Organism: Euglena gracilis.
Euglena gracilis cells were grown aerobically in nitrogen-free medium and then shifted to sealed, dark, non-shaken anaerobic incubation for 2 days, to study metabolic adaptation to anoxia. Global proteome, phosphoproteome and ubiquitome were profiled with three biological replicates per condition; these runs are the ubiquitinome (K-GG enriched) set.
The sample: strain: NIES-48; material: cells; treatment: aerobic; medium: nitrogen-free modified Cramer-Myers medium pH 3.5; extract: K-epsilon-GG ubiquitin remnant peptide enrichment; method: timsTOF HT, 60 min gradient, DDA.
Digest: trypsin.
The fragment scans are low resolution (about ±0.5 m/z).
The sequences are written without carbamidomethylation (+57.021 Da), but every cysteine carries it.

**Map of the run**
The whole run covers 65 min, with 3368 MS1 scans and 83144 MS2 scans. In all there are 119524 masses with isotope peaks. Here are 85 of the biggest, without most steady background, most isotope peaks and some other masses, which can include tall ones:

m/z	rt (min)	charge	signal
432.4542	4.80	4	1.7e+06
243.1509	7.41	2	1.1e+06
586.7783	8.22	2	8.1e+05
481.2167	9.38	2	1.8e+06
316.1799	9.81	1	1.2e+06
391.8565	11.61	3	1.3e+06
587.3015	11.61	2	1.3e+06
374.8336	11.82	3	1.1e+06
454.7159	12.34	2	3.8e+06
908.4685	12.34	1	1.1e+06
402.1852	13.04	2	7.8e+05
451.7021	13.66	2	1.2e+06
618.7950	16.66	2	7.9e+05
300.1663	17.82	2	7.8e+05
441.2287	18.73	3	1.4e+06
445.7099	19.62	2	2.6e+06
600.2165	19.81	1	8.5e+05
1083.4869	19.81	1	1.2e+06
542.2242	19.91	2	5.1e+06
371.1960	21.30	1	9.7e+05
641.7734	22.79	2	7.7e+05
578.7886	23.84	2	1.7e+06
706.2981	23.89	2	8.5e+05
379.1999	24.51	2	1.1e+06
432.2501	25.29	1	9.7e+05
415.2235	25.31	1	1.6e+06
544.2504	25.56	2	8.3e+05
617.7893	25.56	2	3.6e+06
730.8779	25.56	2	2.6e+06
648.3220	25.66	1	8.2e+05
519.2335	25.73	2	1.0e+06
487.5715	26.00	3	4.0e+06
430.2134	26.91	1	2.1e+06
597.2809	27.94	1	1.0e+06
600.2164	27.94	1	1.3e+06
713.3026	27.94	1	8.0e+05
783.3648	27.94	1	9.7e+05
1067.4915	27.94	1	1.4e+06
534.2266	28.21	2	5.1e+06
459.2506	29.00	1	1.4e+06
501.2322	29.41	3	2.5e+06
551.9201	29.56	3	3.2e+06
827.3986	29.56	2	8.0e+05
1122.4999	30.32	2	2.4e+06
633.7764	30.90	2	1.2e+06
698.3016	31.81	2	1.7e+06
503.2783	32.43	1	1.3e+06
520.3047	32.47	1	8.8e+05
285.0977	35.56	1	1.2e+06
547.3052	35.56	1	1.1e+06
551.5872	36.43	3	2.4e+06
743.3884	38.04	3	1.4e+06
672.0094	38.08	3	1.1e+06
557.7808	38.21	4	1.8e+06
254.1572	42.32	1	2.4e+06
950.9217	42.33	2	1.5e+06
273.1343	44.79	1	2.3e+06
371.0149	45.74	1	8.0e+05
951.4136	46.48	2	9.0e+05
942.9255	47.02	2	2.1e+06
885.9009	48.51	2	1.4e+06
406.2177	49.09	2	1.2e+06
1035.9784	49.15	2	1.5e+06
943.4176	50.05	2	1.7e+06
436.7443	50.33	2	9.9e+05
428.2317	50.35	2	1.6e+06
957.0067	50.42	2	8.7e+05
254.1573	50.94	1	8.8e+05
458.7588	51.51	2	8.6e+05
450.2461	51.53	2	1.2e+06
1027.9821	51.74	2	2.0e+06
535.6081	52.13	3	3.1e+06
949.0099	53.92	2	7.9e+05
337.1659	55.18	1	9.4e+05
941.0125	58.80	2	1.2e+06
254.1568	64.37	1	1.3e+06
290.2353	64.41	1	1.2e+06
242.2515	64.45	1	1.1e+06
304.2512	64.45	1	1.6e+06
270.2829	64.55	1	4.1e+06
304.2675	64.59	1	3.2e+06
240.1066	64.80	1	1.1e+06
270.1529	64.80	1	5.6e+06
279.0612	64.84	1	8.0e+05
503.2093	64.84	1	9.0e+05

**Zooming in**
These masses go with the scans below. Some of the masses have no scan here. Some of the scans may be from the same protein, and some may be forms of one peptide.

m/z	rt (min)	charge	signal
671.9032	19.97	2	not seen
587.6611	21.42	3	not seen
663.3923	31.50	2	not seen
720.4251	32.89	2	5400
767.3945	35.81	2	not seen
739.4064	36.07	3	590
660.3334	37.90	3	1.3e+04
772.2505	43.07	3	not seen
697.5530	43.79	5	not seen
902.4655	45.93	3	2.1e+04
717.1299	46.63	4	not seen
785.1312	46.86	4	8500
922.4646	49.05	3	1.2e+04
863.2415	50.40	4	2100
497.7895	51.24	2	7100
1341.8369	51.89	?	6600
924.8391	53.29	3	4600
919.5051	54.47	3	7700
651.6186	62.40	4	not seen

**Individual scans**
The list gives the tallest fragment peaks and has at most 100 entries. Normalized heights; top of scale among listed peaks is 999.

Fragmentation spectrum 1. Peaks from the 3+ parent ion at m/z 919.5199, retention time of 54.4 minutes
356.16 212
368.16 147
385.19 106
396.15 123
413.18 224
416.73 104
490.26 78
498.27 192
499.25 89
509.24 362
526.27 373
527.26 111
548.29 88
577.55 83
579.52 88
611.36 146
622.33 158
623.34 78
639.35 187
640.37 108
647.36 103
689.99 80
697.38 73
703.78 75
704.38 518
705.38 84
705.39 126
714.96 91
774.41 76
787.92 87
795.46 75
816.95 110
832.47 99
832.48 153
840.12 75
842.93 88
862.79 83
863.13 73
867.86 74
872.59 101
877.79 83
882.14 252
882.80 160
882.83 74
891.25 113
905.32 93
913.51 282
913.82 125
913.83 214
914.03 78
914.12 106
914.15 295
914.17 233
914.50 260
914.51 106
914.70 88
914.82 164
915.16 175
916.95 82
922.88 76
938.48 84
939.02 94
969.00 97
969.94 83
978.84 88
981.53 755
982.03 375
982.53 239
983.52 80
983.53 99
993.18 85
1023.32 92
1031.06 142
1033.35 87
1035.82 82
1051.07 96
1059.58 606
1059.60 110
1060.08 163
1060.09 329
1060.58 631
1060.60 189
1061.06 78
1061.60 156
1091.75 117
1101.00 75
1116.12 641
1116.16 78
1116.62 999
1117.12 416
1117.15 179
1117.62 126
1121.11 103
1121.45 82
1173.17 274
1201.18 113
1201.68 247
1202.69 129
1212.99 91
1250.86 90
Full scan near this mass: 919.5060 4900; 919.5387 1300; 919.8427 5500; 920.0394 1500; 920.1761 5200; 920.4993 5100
Proposed peptide: IGANGILGVSMAVCRAAALVKGVPLYR
Estimated confidence: 0.99
Interpreted peaks: y4 at 548.29, y5 at 647.36, y6 at 704.38, y7 at 832.48, y16 2+ at 872.59, y18 2+ at 981.53, y19 2+ at 1031.06, y20 2+ at 1059.58, y21 2+ at 1116.62, y25 3+ at 863.13, b4 at 356.16, b5 at 413.18, b6 at 526.27, b7 at 639.35, b9 at 795.46, y8-NH3 at 914.50, b5-NH3 at 396.15, b6-NH3 at 509.24, b7-NH3 at 622.33, a5 at 385.19, a7 at 611.36, y23 2+ or b25-H2O 2+ at 1201.18, b6 iso1 at 527.26, b7-NH3 iso1 at 623.34, y6 iso1 at 705.38

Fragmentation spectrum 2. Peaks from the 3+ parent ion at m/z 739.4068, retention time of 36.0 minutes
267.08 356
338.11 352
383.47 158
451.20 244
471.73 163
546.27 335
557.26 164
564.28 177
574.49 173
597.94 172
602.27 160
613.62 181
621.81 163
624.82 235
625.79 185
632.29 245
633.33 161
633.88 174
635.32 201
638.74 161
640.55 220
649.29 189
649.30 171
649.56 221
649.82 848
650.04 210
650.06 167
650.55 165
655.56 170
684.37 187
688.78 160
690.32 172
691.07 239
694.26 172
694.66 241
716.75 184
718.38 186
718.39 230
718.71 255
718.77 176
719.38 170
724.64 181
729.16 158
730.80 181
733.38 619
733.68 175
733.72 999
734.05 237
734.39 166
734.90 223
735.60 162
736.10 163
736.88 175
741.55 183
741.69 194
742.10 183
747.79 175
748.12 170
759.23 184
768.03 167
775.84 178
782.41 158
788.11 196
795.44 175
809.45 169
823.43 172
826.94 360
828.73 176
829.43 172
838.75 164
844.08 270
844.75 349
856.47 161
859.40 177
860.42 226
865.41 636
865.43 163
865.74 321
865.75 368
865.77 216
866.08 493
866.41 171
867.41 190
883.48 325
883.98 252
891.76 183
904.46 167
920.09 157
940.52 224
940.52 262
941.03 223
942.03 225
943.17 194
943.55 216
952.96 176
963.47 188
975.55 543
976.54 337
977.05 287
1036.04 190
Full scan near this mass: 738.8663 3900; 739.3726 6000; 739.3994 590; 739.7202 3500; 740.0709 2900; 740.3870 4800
Proposed peptide: EHALLAYTLGVKQM[+15.9949]IVATNK
Estimated confidence: 0.90
Interpreted peaks: y10 2+ at 574.49, y15 2+ at 826.94, y16 2+ at 883.48, y18 2+ at 975.55, b2 at 267.08, b3 at 338.11, b4 at 451.20, b5 at 564.28, b6 at 635.32, precursor-H2O 3+ at 733.72

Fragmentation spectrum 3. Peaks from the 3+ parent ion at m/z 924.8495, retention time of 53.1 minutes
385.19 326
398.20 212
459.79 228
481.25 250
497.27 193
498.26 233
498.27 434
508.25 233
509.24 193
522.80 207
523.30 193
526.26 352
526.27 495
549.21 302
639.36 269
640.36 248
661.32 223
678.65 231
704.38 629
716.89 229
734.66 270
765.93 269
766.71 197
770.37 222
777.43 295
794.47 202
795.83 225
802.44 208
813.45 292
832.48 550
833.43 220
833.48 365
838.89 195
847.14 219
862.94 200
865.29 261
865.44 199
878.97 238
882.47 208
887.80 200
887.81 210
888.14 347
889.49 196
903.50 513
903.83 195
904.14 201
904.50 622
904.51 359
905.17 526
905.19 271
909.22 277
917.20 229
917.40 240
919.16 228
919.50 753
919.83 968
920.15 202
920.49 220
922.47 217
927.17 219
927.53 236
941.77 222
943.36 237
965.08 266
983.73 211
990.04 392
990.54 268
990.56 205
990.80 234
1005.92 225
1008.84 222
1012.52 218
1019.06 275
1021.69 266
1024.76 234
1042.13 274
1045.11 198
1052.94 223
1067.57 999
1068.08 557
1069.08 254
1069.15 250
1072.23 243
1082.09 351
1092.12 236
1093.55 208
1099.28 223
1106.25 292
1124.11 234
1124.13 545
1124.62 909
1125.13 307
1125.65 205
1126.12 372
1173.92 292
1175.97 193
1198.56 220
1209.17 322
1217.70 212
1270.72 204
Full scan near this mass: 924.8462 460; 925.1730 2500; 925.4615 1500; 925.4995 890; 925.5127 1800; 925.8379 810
Against scan 1, this peptide measures about 15.99 Da heavier. Recurring here: that scan's b6, b7, y6 and y7. Moved by the same mass, divided by the ion's charge: scan 1's y20 2+ to 1067.57, y21 2+ to 1124.62.
Proposed peptide: IGANGILGVSM[+15.9949]AVCRAAALVKGVPLYR
Estimated confidence: 0.90
Interpreted peaks: y6 at 704.38, y7 at 832.48, y18 2+ at 990.04, y20 2+ at 1067.57, y21 2+ at 1124.62, y23 2+ at 1209.17, b6 at 526.27, b7 at 639.36, b10 at 882.47, b6-H2O at 508.25, b9-H2O at 777.43, b11-NH3 at 1012.52, b10-NH3 or b18 2+ at 865.44, y7 iso1 at 833.43

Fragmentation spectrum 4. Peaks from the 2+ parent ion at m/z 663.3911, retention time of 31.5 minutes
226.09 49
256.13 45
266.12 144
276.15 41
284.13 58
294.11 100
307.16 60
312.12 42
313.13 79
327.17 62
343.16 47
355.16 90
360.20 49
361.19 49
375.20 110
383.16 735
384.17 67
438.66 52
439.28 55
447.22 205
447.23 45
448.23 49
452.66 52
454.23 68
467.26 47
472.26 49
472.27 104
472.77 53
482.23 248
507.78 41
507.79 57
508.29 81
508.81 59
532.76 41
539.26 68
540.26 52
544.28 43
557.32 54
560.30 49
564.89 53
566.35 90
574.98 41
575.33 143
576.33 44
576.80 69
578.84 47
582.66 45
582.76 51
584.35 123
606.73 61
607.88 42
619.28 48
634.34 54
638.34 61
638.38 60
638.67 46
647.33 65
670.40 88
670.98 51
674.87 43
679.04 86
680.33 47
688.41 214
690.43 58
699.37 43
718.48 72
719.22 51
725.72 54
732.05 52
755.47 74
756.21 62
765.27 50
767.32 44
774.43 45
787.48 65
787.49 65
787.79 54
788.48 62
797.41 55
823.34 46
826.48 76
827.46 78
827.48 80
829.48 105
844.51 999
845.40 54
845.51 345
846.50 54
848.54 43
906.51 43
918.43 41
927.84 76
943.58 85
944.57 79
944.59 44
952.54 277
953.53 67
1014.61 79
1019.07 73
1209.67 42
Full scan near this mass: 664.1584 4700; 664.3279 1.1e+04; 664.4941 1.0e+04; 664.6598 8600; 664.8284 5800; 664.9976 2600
Proposed peptide: [-17.0265]-QTVAVGVIKSVNK
Estimated confidence: 0.99
Interpreted peaks: y3 at 360.20, y4 at 447.22, y5 at 575.33, y6 at 688.41, y7 at 787.48, y8 at 844.51, y9 at 943.58, y9 2+ at 472.27, y10 at 1014.61, y10 2+ at 508.29, b3 at 312.12, b4 at 383.16, b5 at 482.23, b6 at 539.26, b7 at 638.34, y3-NH3 at 343.16, y6-H2O at 670.40, y8-H2O at 826.48, y8-NH3 at 827.48, b3-H2O at 294.11, a3 at 284.13, a4 at 355.16, a5 at 454.23, b4 iso1 at 384.17, y5 iso1 at 576.33, y8 iso1 at 845.40

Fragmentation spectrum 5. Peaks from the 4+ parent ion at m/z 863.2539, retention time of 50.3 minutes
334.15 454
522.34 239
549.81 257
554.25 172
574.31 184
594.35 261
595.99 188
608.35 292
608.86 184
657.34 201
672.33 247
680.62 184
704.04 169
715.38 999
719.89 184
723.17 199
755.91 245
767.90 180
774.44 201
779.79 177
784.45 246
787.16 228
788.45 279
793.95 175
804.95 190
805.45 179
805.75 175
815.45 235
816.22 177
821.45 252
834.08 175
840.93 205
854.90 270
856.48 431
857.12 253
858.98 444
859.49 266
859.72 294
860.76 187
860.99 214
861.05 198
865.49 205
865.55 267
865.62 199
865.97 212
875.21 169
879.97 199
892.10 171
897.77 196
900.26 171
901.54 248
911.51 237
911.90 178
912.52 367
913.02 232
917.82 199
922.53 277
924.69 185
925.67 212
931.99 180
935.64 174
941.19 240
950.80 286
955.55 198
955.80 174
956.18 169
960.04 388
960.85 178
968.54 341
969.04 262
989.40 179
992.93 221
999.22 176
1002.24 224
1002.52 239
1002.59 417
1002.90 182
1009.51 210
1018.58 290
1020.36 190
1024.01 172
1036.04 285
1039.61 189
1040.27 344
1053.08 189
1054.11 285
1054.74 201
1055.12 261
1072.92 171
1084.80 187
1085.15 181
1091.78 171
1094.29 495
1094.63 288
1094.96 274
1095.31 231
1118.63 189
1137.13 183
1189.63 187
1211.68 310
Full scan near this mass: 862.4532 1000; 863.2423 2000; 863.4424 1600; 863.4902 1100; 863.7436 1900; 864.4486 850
Proposed peptide: AVYLGKGVLKSVEAVNTIVAPKLVGLDPTEQLK
Estimated confidence: 0.99
Interpreted peaks: y6 at 715.38, y16 2+ at 860.99, y17 2+ at 911.51, y18 2+ at 968.54, y23 2+ at 1211.68, y31 3+ at 1094.29, b3 at 334.15, b8 at 788.45, b9 at 901.54, b17 2+ at 865.55, b27 3+ at 912.52, b17-H2O 2+ at 856.48, precursor-H2O 4+ at 858.98

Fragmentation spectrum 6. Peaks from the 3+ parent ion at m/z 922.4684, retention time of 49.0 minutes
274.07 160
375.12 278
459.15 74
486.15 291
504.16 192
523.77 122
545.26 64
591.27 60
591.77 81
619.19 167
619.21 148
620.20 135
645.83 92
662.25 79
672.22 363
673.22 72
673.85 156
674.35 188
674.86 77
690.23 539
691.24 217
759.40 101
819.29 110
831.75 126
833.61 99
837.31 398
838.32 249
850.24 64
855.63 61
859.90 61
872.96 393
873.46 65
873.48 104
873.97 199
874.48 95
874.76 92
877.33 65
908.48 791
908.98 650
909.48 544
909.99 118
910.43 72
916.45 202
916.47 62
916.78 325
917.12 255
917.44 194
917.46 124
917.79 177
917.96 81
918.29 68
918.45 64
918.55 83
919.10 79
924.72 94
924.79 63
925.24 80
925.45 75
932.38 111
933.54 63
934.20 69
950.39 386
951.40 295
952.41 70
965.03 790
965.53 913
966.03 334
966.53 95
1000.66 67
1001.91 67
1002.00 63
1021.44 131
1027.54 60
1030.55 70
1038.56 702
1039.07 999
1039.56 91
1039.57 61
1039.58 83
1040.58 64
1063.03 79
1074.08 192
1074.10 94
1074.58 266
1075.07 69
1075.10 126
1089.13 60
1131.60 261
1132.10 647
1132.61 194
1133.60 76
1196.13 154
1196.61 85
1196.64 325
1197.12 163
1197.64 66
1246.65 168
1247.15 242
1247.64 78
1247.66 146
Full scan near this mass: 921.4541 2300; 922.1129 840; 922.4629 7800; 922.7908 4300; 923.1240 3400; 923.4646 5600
Proposed peptide: SGETEDAFIADLAVGTAAGQIKTGSLSR
Estimated confidence: 0.99
Interpreted peaks: y10 2+ at 523.77, y14 2+ at 674.35, y16 2+ at 759.40, y18 2+ at 872.96, y19 2+ at 908.48, y20 2+ at 965.53, y21 2+ at 1039.07, y22 2+ at 1074.58, y23 2+ at 1132.10, y25 2+ at 1247.15, y25 3+ at 831.75, b3 at 274.07, b5 at 504.16, b6 at 619.19, b7 at 690.23, b8 at 837.31, b9 at 950.39, b10 at 1021.44, b5-H2O at 486.15, b7-H2O at 672.22, b8-H2O at 819.29, b9-H2O at 932.38, b21-H2O 2+ at 1000.66, a7 at 662.25, b4 or y3 at 375.12, y24 2+ or b25 2+ at 1196.13, precursor-H2O 3+ at 916.78, b7-H2O iso1 at 673.22, b7 iso1 at 691.24, b8 iso1 at 838.32, b9-H2O iso1 at 933.54, b9 iso1 at 951.40

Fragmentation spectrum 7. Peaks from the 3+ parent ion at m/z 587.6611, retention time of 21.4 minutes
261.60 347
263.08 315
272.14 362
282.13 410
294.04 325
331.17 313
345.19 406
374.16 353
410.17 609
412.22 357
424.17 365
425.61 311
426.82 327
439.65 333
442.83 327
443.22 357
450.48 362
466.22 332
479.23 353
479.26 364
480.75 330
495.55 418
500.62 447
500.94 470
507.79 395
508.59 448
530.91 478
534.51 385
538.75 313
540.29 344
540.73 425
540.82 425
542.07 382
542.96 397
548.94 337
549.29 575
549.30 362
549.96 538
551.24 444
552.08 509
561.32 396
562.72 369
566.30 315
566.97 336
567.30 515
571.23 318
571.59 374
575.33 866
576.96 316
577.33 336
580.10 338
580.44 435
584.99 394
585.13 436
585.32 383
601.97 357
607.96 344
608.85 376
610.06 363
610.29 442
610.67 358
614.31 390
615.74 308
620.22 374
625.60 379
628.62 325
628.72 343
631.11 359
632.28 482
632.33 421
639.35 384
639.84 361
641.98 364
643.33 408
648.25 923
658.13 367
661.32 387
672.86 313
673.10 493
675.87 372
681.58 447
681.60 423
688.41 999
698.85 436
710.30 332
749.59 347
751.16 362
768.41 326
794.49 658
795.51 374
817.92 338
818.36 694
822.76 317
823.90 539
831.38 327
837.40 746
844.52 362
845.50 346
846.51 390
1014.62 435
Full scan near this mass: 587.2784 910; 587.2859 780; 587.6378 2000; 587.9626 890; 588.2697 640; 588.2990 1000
Compared with scan 4, the neutral mass is about 435.19 Da heavier. The peaks in common include scan 4's y5, y6, y8 and y10. Shifted by that mass: that scan's b4 to 818.36 (b7 here).
Proposed peptide: DM[+15.9949]RQTVAVGVIKSVNK
Estimated confidence: 0.99
Interpreted peaks: y5 at 575.33, y6 at 688.41, y8 at 844.52, y10 at 1014.62, y10 2+ at 507.79, y12 2+ at 607.96, b2 at 263.08, b5 at 648.25, b7 at 818.36

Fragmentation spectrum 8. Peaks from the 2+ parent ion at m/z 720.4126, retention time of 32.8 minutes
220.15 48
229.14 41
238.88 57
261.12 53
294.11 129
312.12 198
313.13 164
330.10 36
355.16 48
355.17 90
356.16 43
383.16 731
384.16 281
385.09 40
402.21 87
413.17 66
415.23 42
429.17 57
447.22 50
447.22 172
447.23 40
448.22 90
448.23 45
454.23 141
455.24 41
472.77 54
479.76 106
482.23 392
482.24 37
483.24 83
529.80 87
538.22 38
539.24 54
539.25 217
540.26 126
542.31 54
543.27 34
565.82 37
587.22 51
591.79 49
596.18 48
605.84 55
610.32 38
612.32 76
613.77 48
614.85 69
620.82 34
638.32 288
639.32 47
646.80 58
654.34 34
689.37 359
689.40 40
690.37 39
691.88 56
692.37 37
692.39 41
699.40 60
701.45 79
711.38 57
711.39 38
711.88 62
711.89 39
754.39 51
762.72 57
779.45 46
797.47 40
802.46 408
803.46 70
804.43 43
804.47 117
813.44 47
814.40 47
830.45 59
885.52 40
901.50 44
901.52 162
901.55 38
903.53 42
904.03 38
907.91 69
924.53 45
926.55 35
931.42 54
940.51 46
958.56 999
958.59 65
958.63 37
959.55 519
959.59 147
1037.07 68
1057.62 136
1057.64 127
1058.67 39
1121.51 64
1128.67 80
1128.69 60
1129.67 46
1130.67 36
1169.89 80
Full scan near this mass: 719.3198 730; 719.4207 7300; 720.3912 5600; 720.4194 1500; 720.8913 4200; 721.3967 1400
Compared with scan 4, this peptide measures about 114.04 Da heavier. Shared peaks include scan 4's b3, b4, b5, b6, b7 and y4. Shifted by that mass: scan 4's y5 to 689.37, y6 to 802.46, y7 to 901.52, y8 to 958.56, y9 to 1057.62.
Proposed peptide: [-17.0265]-QTVAVGVIK[+114.0429]SVNK
Estimated confidence: 0.55
Other contenders: [-17.0265]-QTVAVGVIKSVNK[+114.0429] - 0.40
Interpreted peaks (best match): y2 at 261.12, y4 at 447.22, y5 at 689.37, y6 at 802.46, y6 2+ at 402.21, y7 at 901.52, y8 at 958.56, y8 2+ at 479.76, y9 at 1057.62, y9 2+ at 529.80, y10 at 1128.67, b3 at 312.12, b4 at 383.16, b5 at 482.23, b6 at 539.25, b7 at 638.32, y8-H2O at 940.51, b3-H2O at 294.11, a4 at 355.17, a5 at 454.23, b7 iso1 at 639.32, y6 iso1 at 803.46

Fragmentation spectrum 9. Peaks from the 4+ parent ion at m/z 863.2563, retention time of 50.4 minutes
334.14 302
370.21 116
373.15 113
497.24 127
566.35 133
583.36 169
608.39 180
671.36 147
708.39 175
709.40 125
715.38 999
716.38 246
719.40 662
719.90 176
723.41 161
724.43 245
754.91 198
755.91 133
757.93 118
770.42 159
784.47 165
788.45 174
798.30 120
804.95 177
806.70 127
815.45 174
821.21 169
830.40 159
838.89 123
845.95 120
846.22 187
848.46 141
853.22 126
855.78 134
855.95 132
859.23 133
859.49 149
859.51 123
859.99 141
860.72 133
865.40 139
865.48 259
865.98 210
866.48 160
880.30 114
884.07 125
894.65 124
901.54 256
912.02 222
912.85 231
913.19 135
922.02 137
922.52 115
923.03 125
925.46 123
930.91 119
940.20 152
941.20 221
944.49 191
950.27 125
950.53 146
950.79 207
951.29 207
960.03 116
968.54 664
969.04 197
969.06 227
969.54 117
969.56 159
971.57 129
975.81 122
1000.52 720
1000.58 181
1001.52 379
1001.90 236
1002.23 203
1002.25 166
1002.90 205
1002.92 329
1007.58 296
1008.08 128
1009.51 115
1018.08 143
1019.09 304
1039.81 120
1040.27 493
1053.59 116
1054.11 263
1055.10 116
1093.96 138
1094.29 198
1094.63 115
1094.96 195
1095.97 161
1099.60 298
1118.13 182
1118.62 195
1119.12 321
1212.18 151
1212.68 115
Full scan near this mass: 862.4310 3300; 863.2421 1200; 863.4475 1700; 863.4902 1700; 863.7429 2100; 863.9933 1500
The same precursor as scan 5 and at about the same time. The peaks in common include scan 5's b3, b8, b9, b17 2+, y6 and y18 2+.
Proposed peptide: AVYLGKGVLKSVEAVNTIVAPKLVGLDPTEQLK
Estimated confidence: 0.99
Interpreted peaks: y6 at 715.38, y7 at 830.40, y9 at 1000.52, y10 at 1099.60, y11 at 1212.68, y13 2+ at 719.40, y18 2+ at 968.54, y19 2+ at 1018.08, y20 2+ at 1053.59, y21 2+ at 1118.13, b3 at 334.14, b8 at 788.45, b9 at 901.54, b14 2+ at 708.39, b15 2+ at 757.93, b17 2+ at 865.48, b18 2+ at 922.02, b19 2+ at 971.57, y3-H2O at 370.21, y8-H2O at 925.46, b8-H2O at 770.42, y6 iso1 at 716.38

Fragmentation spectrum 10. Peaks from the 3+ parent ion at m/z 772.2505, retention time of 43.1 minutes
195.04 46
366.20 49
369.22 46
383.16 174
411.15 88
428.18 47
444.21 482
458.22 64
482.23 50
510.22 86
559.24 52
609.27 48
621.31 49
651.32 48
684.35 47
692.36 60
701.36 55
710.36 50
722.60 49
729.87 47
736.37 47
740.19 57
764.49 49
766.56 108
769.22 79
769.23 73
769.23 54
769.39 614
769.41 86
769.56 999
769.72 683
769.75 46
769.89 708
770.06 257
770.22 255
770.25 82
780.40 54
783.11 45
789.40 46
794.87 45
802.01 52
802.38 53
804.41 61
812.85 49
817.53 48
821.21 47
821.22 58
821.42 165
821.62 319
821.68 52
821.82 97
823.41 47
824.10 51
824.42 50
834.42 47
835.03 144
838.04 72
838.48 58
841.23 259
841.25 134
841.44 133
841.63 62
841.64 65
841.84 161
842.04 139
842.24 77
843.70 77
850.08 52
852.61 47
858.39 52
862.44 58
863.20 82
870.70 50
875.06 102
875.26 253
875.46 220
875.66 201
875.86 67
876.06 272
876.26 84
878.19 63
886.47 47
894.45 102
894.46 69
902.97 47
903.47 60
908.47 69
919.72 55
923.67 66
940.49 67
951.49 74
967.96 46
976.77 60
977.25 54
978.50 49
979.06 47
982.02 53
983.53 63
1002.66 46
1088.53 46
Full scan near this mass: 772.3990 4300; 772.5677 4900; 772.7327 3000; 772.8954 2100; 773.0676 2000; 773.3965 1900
Proposed peptide: unknown

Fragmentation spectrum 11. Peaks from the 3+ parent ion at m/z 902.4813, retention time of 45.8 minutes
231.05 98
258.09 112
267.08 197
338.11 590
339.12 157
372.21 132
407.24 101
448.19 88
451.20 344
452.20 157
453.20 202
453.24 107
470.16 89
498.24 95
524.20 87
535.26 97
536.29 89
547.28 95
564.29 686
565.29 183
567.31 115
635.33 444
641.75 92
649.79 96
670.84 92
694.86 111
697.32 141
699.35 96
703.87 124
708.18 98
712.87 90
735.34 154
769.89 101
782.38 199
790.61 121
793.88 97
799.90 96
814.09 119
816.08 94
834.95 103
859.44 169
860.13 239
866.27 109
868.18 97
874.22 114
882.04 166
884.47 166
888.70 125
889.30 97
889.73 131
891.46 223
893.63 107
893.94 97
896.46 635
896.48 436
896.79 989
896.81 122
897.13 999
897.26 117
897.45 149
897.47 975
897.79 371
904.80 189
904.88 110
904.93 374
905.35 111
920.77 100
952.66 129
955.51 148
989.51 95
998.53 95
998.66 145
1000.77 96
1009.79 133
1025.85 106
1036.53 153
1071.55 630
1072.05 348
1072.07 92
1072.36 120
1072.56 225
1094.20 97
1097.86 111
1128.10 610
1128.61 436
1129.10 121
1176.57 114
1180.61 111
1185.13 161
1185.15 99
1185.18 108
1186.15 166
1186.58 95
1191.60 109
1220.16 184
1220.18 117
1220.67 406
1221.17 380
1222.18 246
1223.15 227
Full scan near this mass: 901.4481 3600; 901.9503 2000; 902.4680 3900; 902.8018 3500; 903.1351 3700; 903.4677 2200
Compared with scan 2, the neutral mass is about 489.22 Da heavier. Shared peaks include that scan's b2, b3, b4, b5 and b6. Moved by the same mass, divided by the ion's charge: that scan's y15 2+ to 1071.55 (y19 2+ here), y16 2+ to 1128.10 (y20 2+ here).
Proposed peptide: EHALLAYTLGVKQMIVATNKFDDK
Estimated confidence: 0.98
Interpreted peaks: y4 at 524.20, y19 2+ at 1071.55, y20 2+ at 1128.10, y22 2+ at 1220.67, b2 at 267.08, b3 at 338.11, b4 at 451.20, b5 at 564.29, b6 at 635.33, b10 2+ at 535.26, b13 2+ at 712.87, b15 2+ at 834.95, b16 2+ at 884.47, precursor-H2O 3+ at 896.79, b5 iso1 at 565.29

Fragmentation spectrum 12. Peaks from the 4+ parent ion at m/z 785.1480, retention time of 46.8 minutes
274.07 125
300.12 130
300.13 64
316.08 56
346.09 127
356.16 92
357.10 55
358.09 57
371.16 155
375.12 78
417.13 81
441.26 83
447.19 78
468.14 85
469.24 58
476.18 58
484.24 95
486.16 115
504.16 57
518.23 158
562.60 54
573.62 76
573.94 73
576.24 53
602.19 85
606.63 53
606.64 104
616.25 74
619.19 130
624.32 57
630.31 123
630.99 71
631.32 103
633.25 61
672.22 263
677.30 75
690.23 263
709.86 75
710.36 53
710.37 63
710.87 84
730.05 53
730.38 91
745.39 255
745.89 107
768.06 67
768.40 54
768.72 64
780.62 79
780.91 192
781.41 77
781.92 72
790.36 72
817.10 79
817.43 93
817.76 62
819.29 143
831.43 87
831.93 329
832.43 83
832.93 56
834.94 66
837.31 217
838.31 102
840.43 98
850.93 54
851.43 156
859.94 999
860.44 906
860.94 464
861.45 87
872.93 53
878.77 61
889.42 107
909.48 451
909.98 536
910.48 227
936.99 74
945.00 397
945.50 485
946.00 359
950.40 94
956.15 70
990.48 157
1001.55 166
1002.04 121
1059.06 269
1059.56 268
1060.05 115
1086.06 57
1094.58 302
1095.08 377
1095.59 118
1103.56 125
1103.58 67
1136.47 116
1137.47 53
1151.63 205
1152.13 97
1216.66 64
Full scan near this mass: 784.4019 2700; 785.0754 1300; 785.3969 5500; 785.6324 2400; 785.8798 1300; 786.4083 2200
Against scan 6, the neutral mass is about 372.18 Da heavier. The peaks in common include scan 6's b3, b5, b6, b7, b8 and b9. Shifted by that mass, divided by the ion's charge: scan 6's y14 2+ to 859.94 (y17 2+ here), y16 2+ to 945.50 (y19 2+ here), y18 2+ to 1059.06 (y21 2+ here), y20 2+ to 1151.63 (y23 2+ here).
Proposed peptide: SGETEDAFIADLAVGTAAGQIKTGSLSRTDR
Estimated confidence: 0.99
Interpreted peaks: y14 2+ at 745.39, y16 2+ at 831.93, y17 2+ at 859.94, y18 2+ at 909.98, y19 2+ at 945.50, y20 2+ at 1001.55, y21 2+ at 1059.06, y22 2+ at 1095.08, y23 2+ at 1151.63, b3 at 274.07, b4 at 375.12, b5 at 504.16, b6 at 619.19, b7 at 690.23, b8 at 837.31, b9 at 950.40, b11 at 1136.47, y7-NH3 at 817.43, y10-NH3 at 1103.56, b5-H2O at 486.16, b7-H2O at 672.22, b8-H2O at 819.29, b8 iso1 at 838.31, b11 iso1 at 1137.47

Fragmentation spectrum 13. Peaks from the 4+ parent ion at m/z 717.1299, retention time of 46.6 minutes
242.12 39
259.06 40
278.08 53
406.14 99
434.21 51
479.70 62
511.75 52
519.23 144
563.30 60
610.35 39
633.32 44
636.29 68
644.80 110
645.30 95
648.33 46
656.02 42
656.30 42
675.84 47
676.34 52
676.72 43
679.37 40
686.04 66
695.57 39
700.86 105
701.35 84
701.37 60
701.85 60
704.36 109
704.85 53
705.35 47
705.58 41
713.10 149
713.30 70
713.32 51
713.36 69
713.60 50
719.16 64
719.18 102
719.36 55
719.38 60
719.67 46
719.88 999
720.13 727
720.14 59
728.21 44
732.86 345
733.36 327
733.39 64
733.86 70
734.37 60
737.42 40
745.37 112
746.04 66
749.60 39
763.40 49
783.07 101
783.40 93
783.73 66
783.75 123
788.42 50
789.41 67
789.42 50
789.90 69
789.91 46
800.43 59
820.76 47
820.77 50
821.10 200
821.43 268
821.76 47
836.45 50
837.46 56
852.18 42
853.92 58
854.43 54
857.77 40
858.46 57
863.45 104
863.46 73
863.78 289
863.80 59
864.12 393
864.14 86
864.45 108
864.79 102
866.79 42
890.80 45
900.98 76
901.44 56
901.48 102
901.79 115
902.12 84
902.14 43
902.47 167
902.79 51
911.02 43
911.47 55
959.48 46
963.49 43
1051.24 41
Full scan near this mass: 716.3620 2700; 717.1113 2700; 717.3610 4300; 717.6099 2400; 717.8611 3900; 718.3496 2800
Proposed peptide: YNQLIRIEEELGGEAKWTTAM[+15.9949]LRK
Estimated confidence: 0.99
Interpreted peaks: y4 at 563.30, y7 at 836.45, y12 2+ at 704.36, y13 2+ at 732.86, y20 3+ at 783.07, y21 3+ at 821.10, y22 3+ at 863.78, b2 at 278.08, b3 at 406.14, b4 at 519.23, b6 at 788.42, b7 at 901.48, b10 2+ at 644.80, b11 2+ at 701.35

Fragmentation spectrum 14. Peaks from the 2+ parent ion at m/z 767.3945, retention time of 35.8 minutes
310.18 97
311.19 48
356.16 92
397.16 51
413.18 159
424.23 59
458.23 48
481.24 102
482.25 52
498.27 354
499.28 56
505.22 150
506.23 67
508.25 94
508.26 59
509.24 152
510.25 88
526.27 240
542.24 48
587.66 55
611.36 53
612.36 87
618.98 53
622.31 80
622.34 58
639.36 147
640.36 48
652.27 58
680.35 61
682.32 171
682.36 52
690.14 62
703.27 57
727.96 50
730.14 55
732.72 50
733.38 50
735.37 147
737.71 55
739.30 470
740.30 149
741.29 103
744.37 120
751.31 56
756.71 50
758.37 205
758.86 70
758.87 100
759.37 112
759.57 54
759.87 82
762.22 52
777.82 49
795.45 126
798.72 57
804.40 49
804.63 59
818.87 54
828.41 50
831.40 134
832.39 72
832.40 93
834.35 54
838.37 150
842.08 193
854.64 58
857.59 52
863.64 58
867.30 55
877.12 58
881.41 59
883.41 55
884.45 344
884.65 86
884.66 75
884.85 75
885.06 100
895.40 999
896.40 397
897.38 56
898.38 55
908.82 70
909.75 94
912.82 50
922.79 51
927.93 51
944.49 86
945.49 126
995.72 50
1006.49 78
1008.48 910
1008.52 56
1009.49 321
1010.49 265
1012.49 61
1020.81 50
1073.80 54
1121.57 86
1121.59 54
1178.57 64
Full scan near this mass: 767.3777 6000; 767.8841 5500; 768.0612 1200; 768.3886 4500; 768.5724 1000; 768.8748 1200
Compared with scan 1, this peptide measures about 1222.76 Da lighter. Shared peaks include scan 1's b4, b5, b6, b7 and b9.
Proposed peptide: IGANGILGVSM[+15.9949]AVCR
Estimated confidence: 0.99
Interpreted peaks: y4 at 505.22, y5 at 652.27, y6 at 739.30, y7 at 838.37, y8 at 895.40, y9 at 1008.48, y10 at 1121.57, y11 at 1178.57, y13 2+ at 682.32, b4 at 356.16, b5 at 413.18, b6 at 526.27, b7 at 639.36, b9 at 795.45, b6-H2O at 508.25, b6-NH3 at 509.24, b7-NH3 at 622.31, b11-NH3 at 1012.49, a6 at 498.27, a7 at 611.36, precursor-H2O 2+ at 758.37, y4 iso1 at 506.23, b7 iso1 at 640.36, y6 iso1 at 740.30, y8 iso1 at 896.40

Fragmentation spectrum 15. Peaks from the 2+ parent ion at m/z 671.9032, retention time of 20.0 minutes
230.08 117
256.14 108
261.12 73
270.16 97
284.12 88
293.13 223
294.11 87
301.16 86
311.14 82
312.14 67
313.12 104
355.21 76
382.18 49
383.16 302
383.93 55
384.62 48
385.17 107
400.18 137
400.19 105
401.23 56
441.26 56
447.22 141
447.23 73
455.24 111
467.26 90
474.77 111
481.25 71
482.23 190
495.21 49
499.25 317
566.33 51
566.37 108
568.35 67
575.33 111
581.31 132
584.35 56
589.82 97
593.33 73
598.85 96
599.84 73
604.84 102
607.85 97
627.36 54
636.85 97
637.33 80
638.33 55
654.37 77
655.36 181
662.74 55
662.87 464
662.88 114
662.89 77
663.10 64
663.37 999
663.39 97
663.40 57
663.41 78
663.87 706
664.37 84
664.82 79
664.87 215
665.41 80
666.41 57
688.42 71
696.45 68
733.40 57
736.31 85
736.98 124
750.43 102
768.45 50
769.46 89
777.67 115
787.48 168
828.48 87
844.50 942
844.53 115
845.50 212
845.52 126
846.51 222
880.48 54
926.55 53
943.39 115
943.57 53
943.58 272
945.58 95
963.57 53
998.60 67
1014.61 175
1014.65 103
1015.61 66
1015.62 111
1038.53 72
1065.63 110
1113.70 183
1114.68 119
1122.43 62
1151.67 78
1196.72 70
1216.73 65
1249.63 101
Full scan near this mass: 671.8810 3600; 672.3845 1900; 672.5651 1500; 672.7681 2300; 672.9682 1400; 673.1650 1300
Compared with scan 4, the neutral mass is about 17.02 Da heavier. Shared peaks include that scan's y4, y5, y6, y7, y8, y9 and y10. Shifted by that mass: scan 4's b4 to 400.18, b5 to 499.25, b7 to 655.36.
Proposed peptide: QTVAVGVIKSVNK
Estimated confidence: 0.99
Interpreted peaks: y2 at 261.12, y4 at 447.22, y5 at 575.33, y6 at 688.42, y7 at 787.48, y8 at 844.50, y9 at 943.58, y10 at 1014.61, y11 at 1113.70, y12 2+ at 607.85, b2 at 230.08, b4 at 400.18, b5 at 499.25, b7 at 655.36, b8 at 768.45, y7-H2O at 769.46, y9-NH3 at 926.55, b3-H2O at 311.14, b4-H2O at 382.18, b4-NH3 at 383.16, b5-H2O at 481.25, b5-NH3 at 482.23, b7-H2O at 637.33, b8-H2O at 750.43, b11-NH3 at 1065.63, a3 at 301.16, a7 at 627.36, b12 2+ or y12-H2O 2+ at 598.85, precursor-H2O 2+ at 662.87, precursor-NH3 2+ at 663.87, y11 iso1 at 1114.68

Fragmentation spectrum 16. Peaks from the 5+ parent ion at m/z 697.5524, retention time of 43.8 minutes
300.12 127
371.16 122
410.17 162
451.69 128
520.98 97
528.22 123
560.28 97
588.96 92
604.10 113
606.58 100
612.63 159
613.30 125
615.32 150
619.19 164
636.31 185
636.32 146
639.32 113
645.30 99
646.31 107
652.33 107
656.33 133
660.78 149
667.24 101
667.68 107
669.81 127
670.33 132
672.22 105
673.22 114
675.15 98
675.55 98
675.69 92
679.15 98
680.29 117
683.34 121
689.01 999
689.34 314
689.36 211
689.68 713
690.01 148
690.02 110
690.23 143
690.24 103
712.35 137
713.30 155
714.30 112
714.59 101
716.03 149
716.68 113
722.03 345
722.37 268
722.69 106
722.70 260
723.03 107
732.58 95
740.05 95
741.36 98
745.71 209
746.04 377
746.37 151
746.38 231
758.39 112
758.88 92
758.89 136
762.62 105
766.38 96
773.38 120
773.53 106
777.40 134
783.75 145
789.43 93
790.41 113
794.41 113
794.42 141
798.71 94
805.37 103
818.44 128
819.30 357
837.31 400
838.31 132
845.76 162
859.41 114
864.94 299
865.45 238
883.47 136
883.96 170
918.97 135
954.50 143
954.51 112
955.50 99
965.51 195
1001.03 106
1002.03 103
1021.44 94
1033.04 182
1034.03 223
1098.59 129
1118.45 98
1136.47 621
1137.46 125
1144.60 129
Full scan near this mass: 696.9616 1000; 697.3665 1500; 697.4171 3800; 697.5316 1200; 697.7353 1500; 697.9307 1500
Relative to scan 12, this peptide measures about 346.16 Da heavier. The peaks in common include that scan's b7, b8 and b11. Shifted by that mass, divided by the ion's charge: scan 12's y17 2+ to 1033.04 (y20 2+ here).
Proposed peptide: SGETEDAFIADLAVGTAAGQIKTGSLSRTDRM[+15.9949]AK
Estimated confidence: 0.90
Interpreted peaks: y5 at 636.31, y20 2+ at 1033.04, y20 3+ at 689.01, y21 3+ at 722.03, y22 3+ at 746.04, b7 at 690.24, b8 at 837.31, b10 at 1021.44, b11 at 1136.47, b8-H2O at 819.30, b11-H2O or y22 2+ at 1118.45, b8 iso1 at 838.31, b11 iso1 at 1137.46

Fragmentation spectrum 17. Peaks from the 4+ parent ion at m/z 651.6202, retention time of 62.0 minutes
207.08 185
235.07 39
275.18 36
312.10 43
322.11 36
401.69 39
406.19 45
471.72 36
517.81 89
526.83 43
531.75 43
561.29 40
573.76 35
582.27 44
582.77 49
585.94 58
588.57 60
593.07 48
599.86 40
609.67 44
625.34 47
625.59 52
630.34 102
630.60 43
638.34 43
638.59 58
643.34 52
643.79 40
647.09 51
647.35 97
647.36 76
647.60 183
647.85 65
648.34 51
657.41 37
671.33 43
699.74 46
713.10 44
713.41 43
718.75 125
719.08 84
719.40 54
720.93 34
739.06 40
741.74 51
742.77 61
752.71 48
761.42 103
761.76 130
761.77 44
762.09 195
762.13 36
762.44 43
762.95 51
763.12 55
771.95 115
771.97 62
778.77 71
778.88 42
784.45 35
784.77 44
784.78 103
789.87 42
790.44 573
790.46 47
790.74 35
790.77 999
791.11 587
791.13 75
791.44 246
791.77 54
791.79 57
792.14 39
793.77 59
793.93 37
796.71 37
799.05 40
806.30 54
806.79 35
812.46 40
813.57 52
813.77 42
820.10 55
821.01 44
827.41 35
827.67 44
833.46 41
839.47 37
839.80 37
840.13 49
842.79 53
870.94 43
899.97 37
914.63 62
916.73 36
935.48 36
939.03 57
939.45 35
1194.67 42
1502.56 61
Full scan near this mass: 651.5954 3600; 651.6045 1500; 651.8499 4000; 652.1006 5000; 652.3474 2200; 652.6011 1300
Proposed peptide: SFSEGLRWVTEIFHTLKALLKK
Estimated confidence: 0.98
Interpreted peaks: y2 at 275.18, y7 at 813.57, y8 at 914.63, y12 2+ at 720.93, y13 2+ at 771.95, y18 3+ at 718.75, y19 3+ at 761.76, y20 3+ at 790.77, b2 at 235.07, b3 at 322.11, a2 at 207.08

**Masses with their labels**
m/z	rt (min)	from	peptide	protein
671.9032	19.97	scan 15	QTVAVGVIKSVNK	TEF
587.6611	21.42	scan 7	DM[+15.9949]RQTVAVGVIKSVNK	TEF
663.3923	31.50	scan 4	[-17.0265]-QTVAVGVIKSVNK	TEF
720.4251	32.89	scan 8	[-17.0265]-QTVAVGVIK[+114.0429]SVNK (site uncertain)	TEF
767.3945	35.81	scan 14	IGANGILGVSM[+15.9949]AVCR	eno02
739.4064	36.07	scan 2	EHALLAYTLGVKQM[+15.9949]IVATNK	TEF
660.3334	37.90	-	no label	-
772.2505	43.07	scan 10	no label	-
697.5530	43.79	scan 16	SGETEDAFIADLAVGTAAGQIKTGSLSRTDRM[+15.9949]AK	eno02
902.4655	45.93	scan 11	EHALLAYTLGVKQMIVATNKFDDK	TEF
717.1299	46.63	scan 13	YNQLIRIEEELGGEAKWTTAM[+15.9949]LRK	eno02
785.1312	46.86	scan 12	SGETEDAFIADLAVGTAAGQIKTGSLSRTDR	eno02
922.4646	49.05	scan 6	SGETEDAFIADLAVGTAAGQIKTGSLSR	eno02
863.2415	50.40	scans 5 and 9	AVYLGKGVLKSVEAVNTIVAPKLVGLDPTEQLK	eno02
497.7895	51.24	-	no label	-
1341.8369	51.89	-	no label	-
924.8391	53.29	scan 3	IGANGILGVSM[+15.9949]AVCRAAALVKGVPLYR	eno02
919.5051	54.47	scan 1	IGANGILGVSMAVCRAAALVKGVPLYR	eno02
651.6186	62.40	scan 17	SFSEGLRWVTEIFHTLKALLKK	a variant or close relative of eno02

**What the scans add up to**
- Scans 1, 3, 5, 6, 9, 12, 13, 14, 16 and 17: 8 peptides of phosphopyruvate hydratase (eno02, Q9LEK7, Euglena gracilis) or of its close relatives.
- Scans 2, 4, 7, 8, 11 and 15: 4 peptides of Elongation factor 1-alpha (TEF, P14963, Euglena gracilis). These scans cover residues 135-158 and 415-430 of its 445 residues.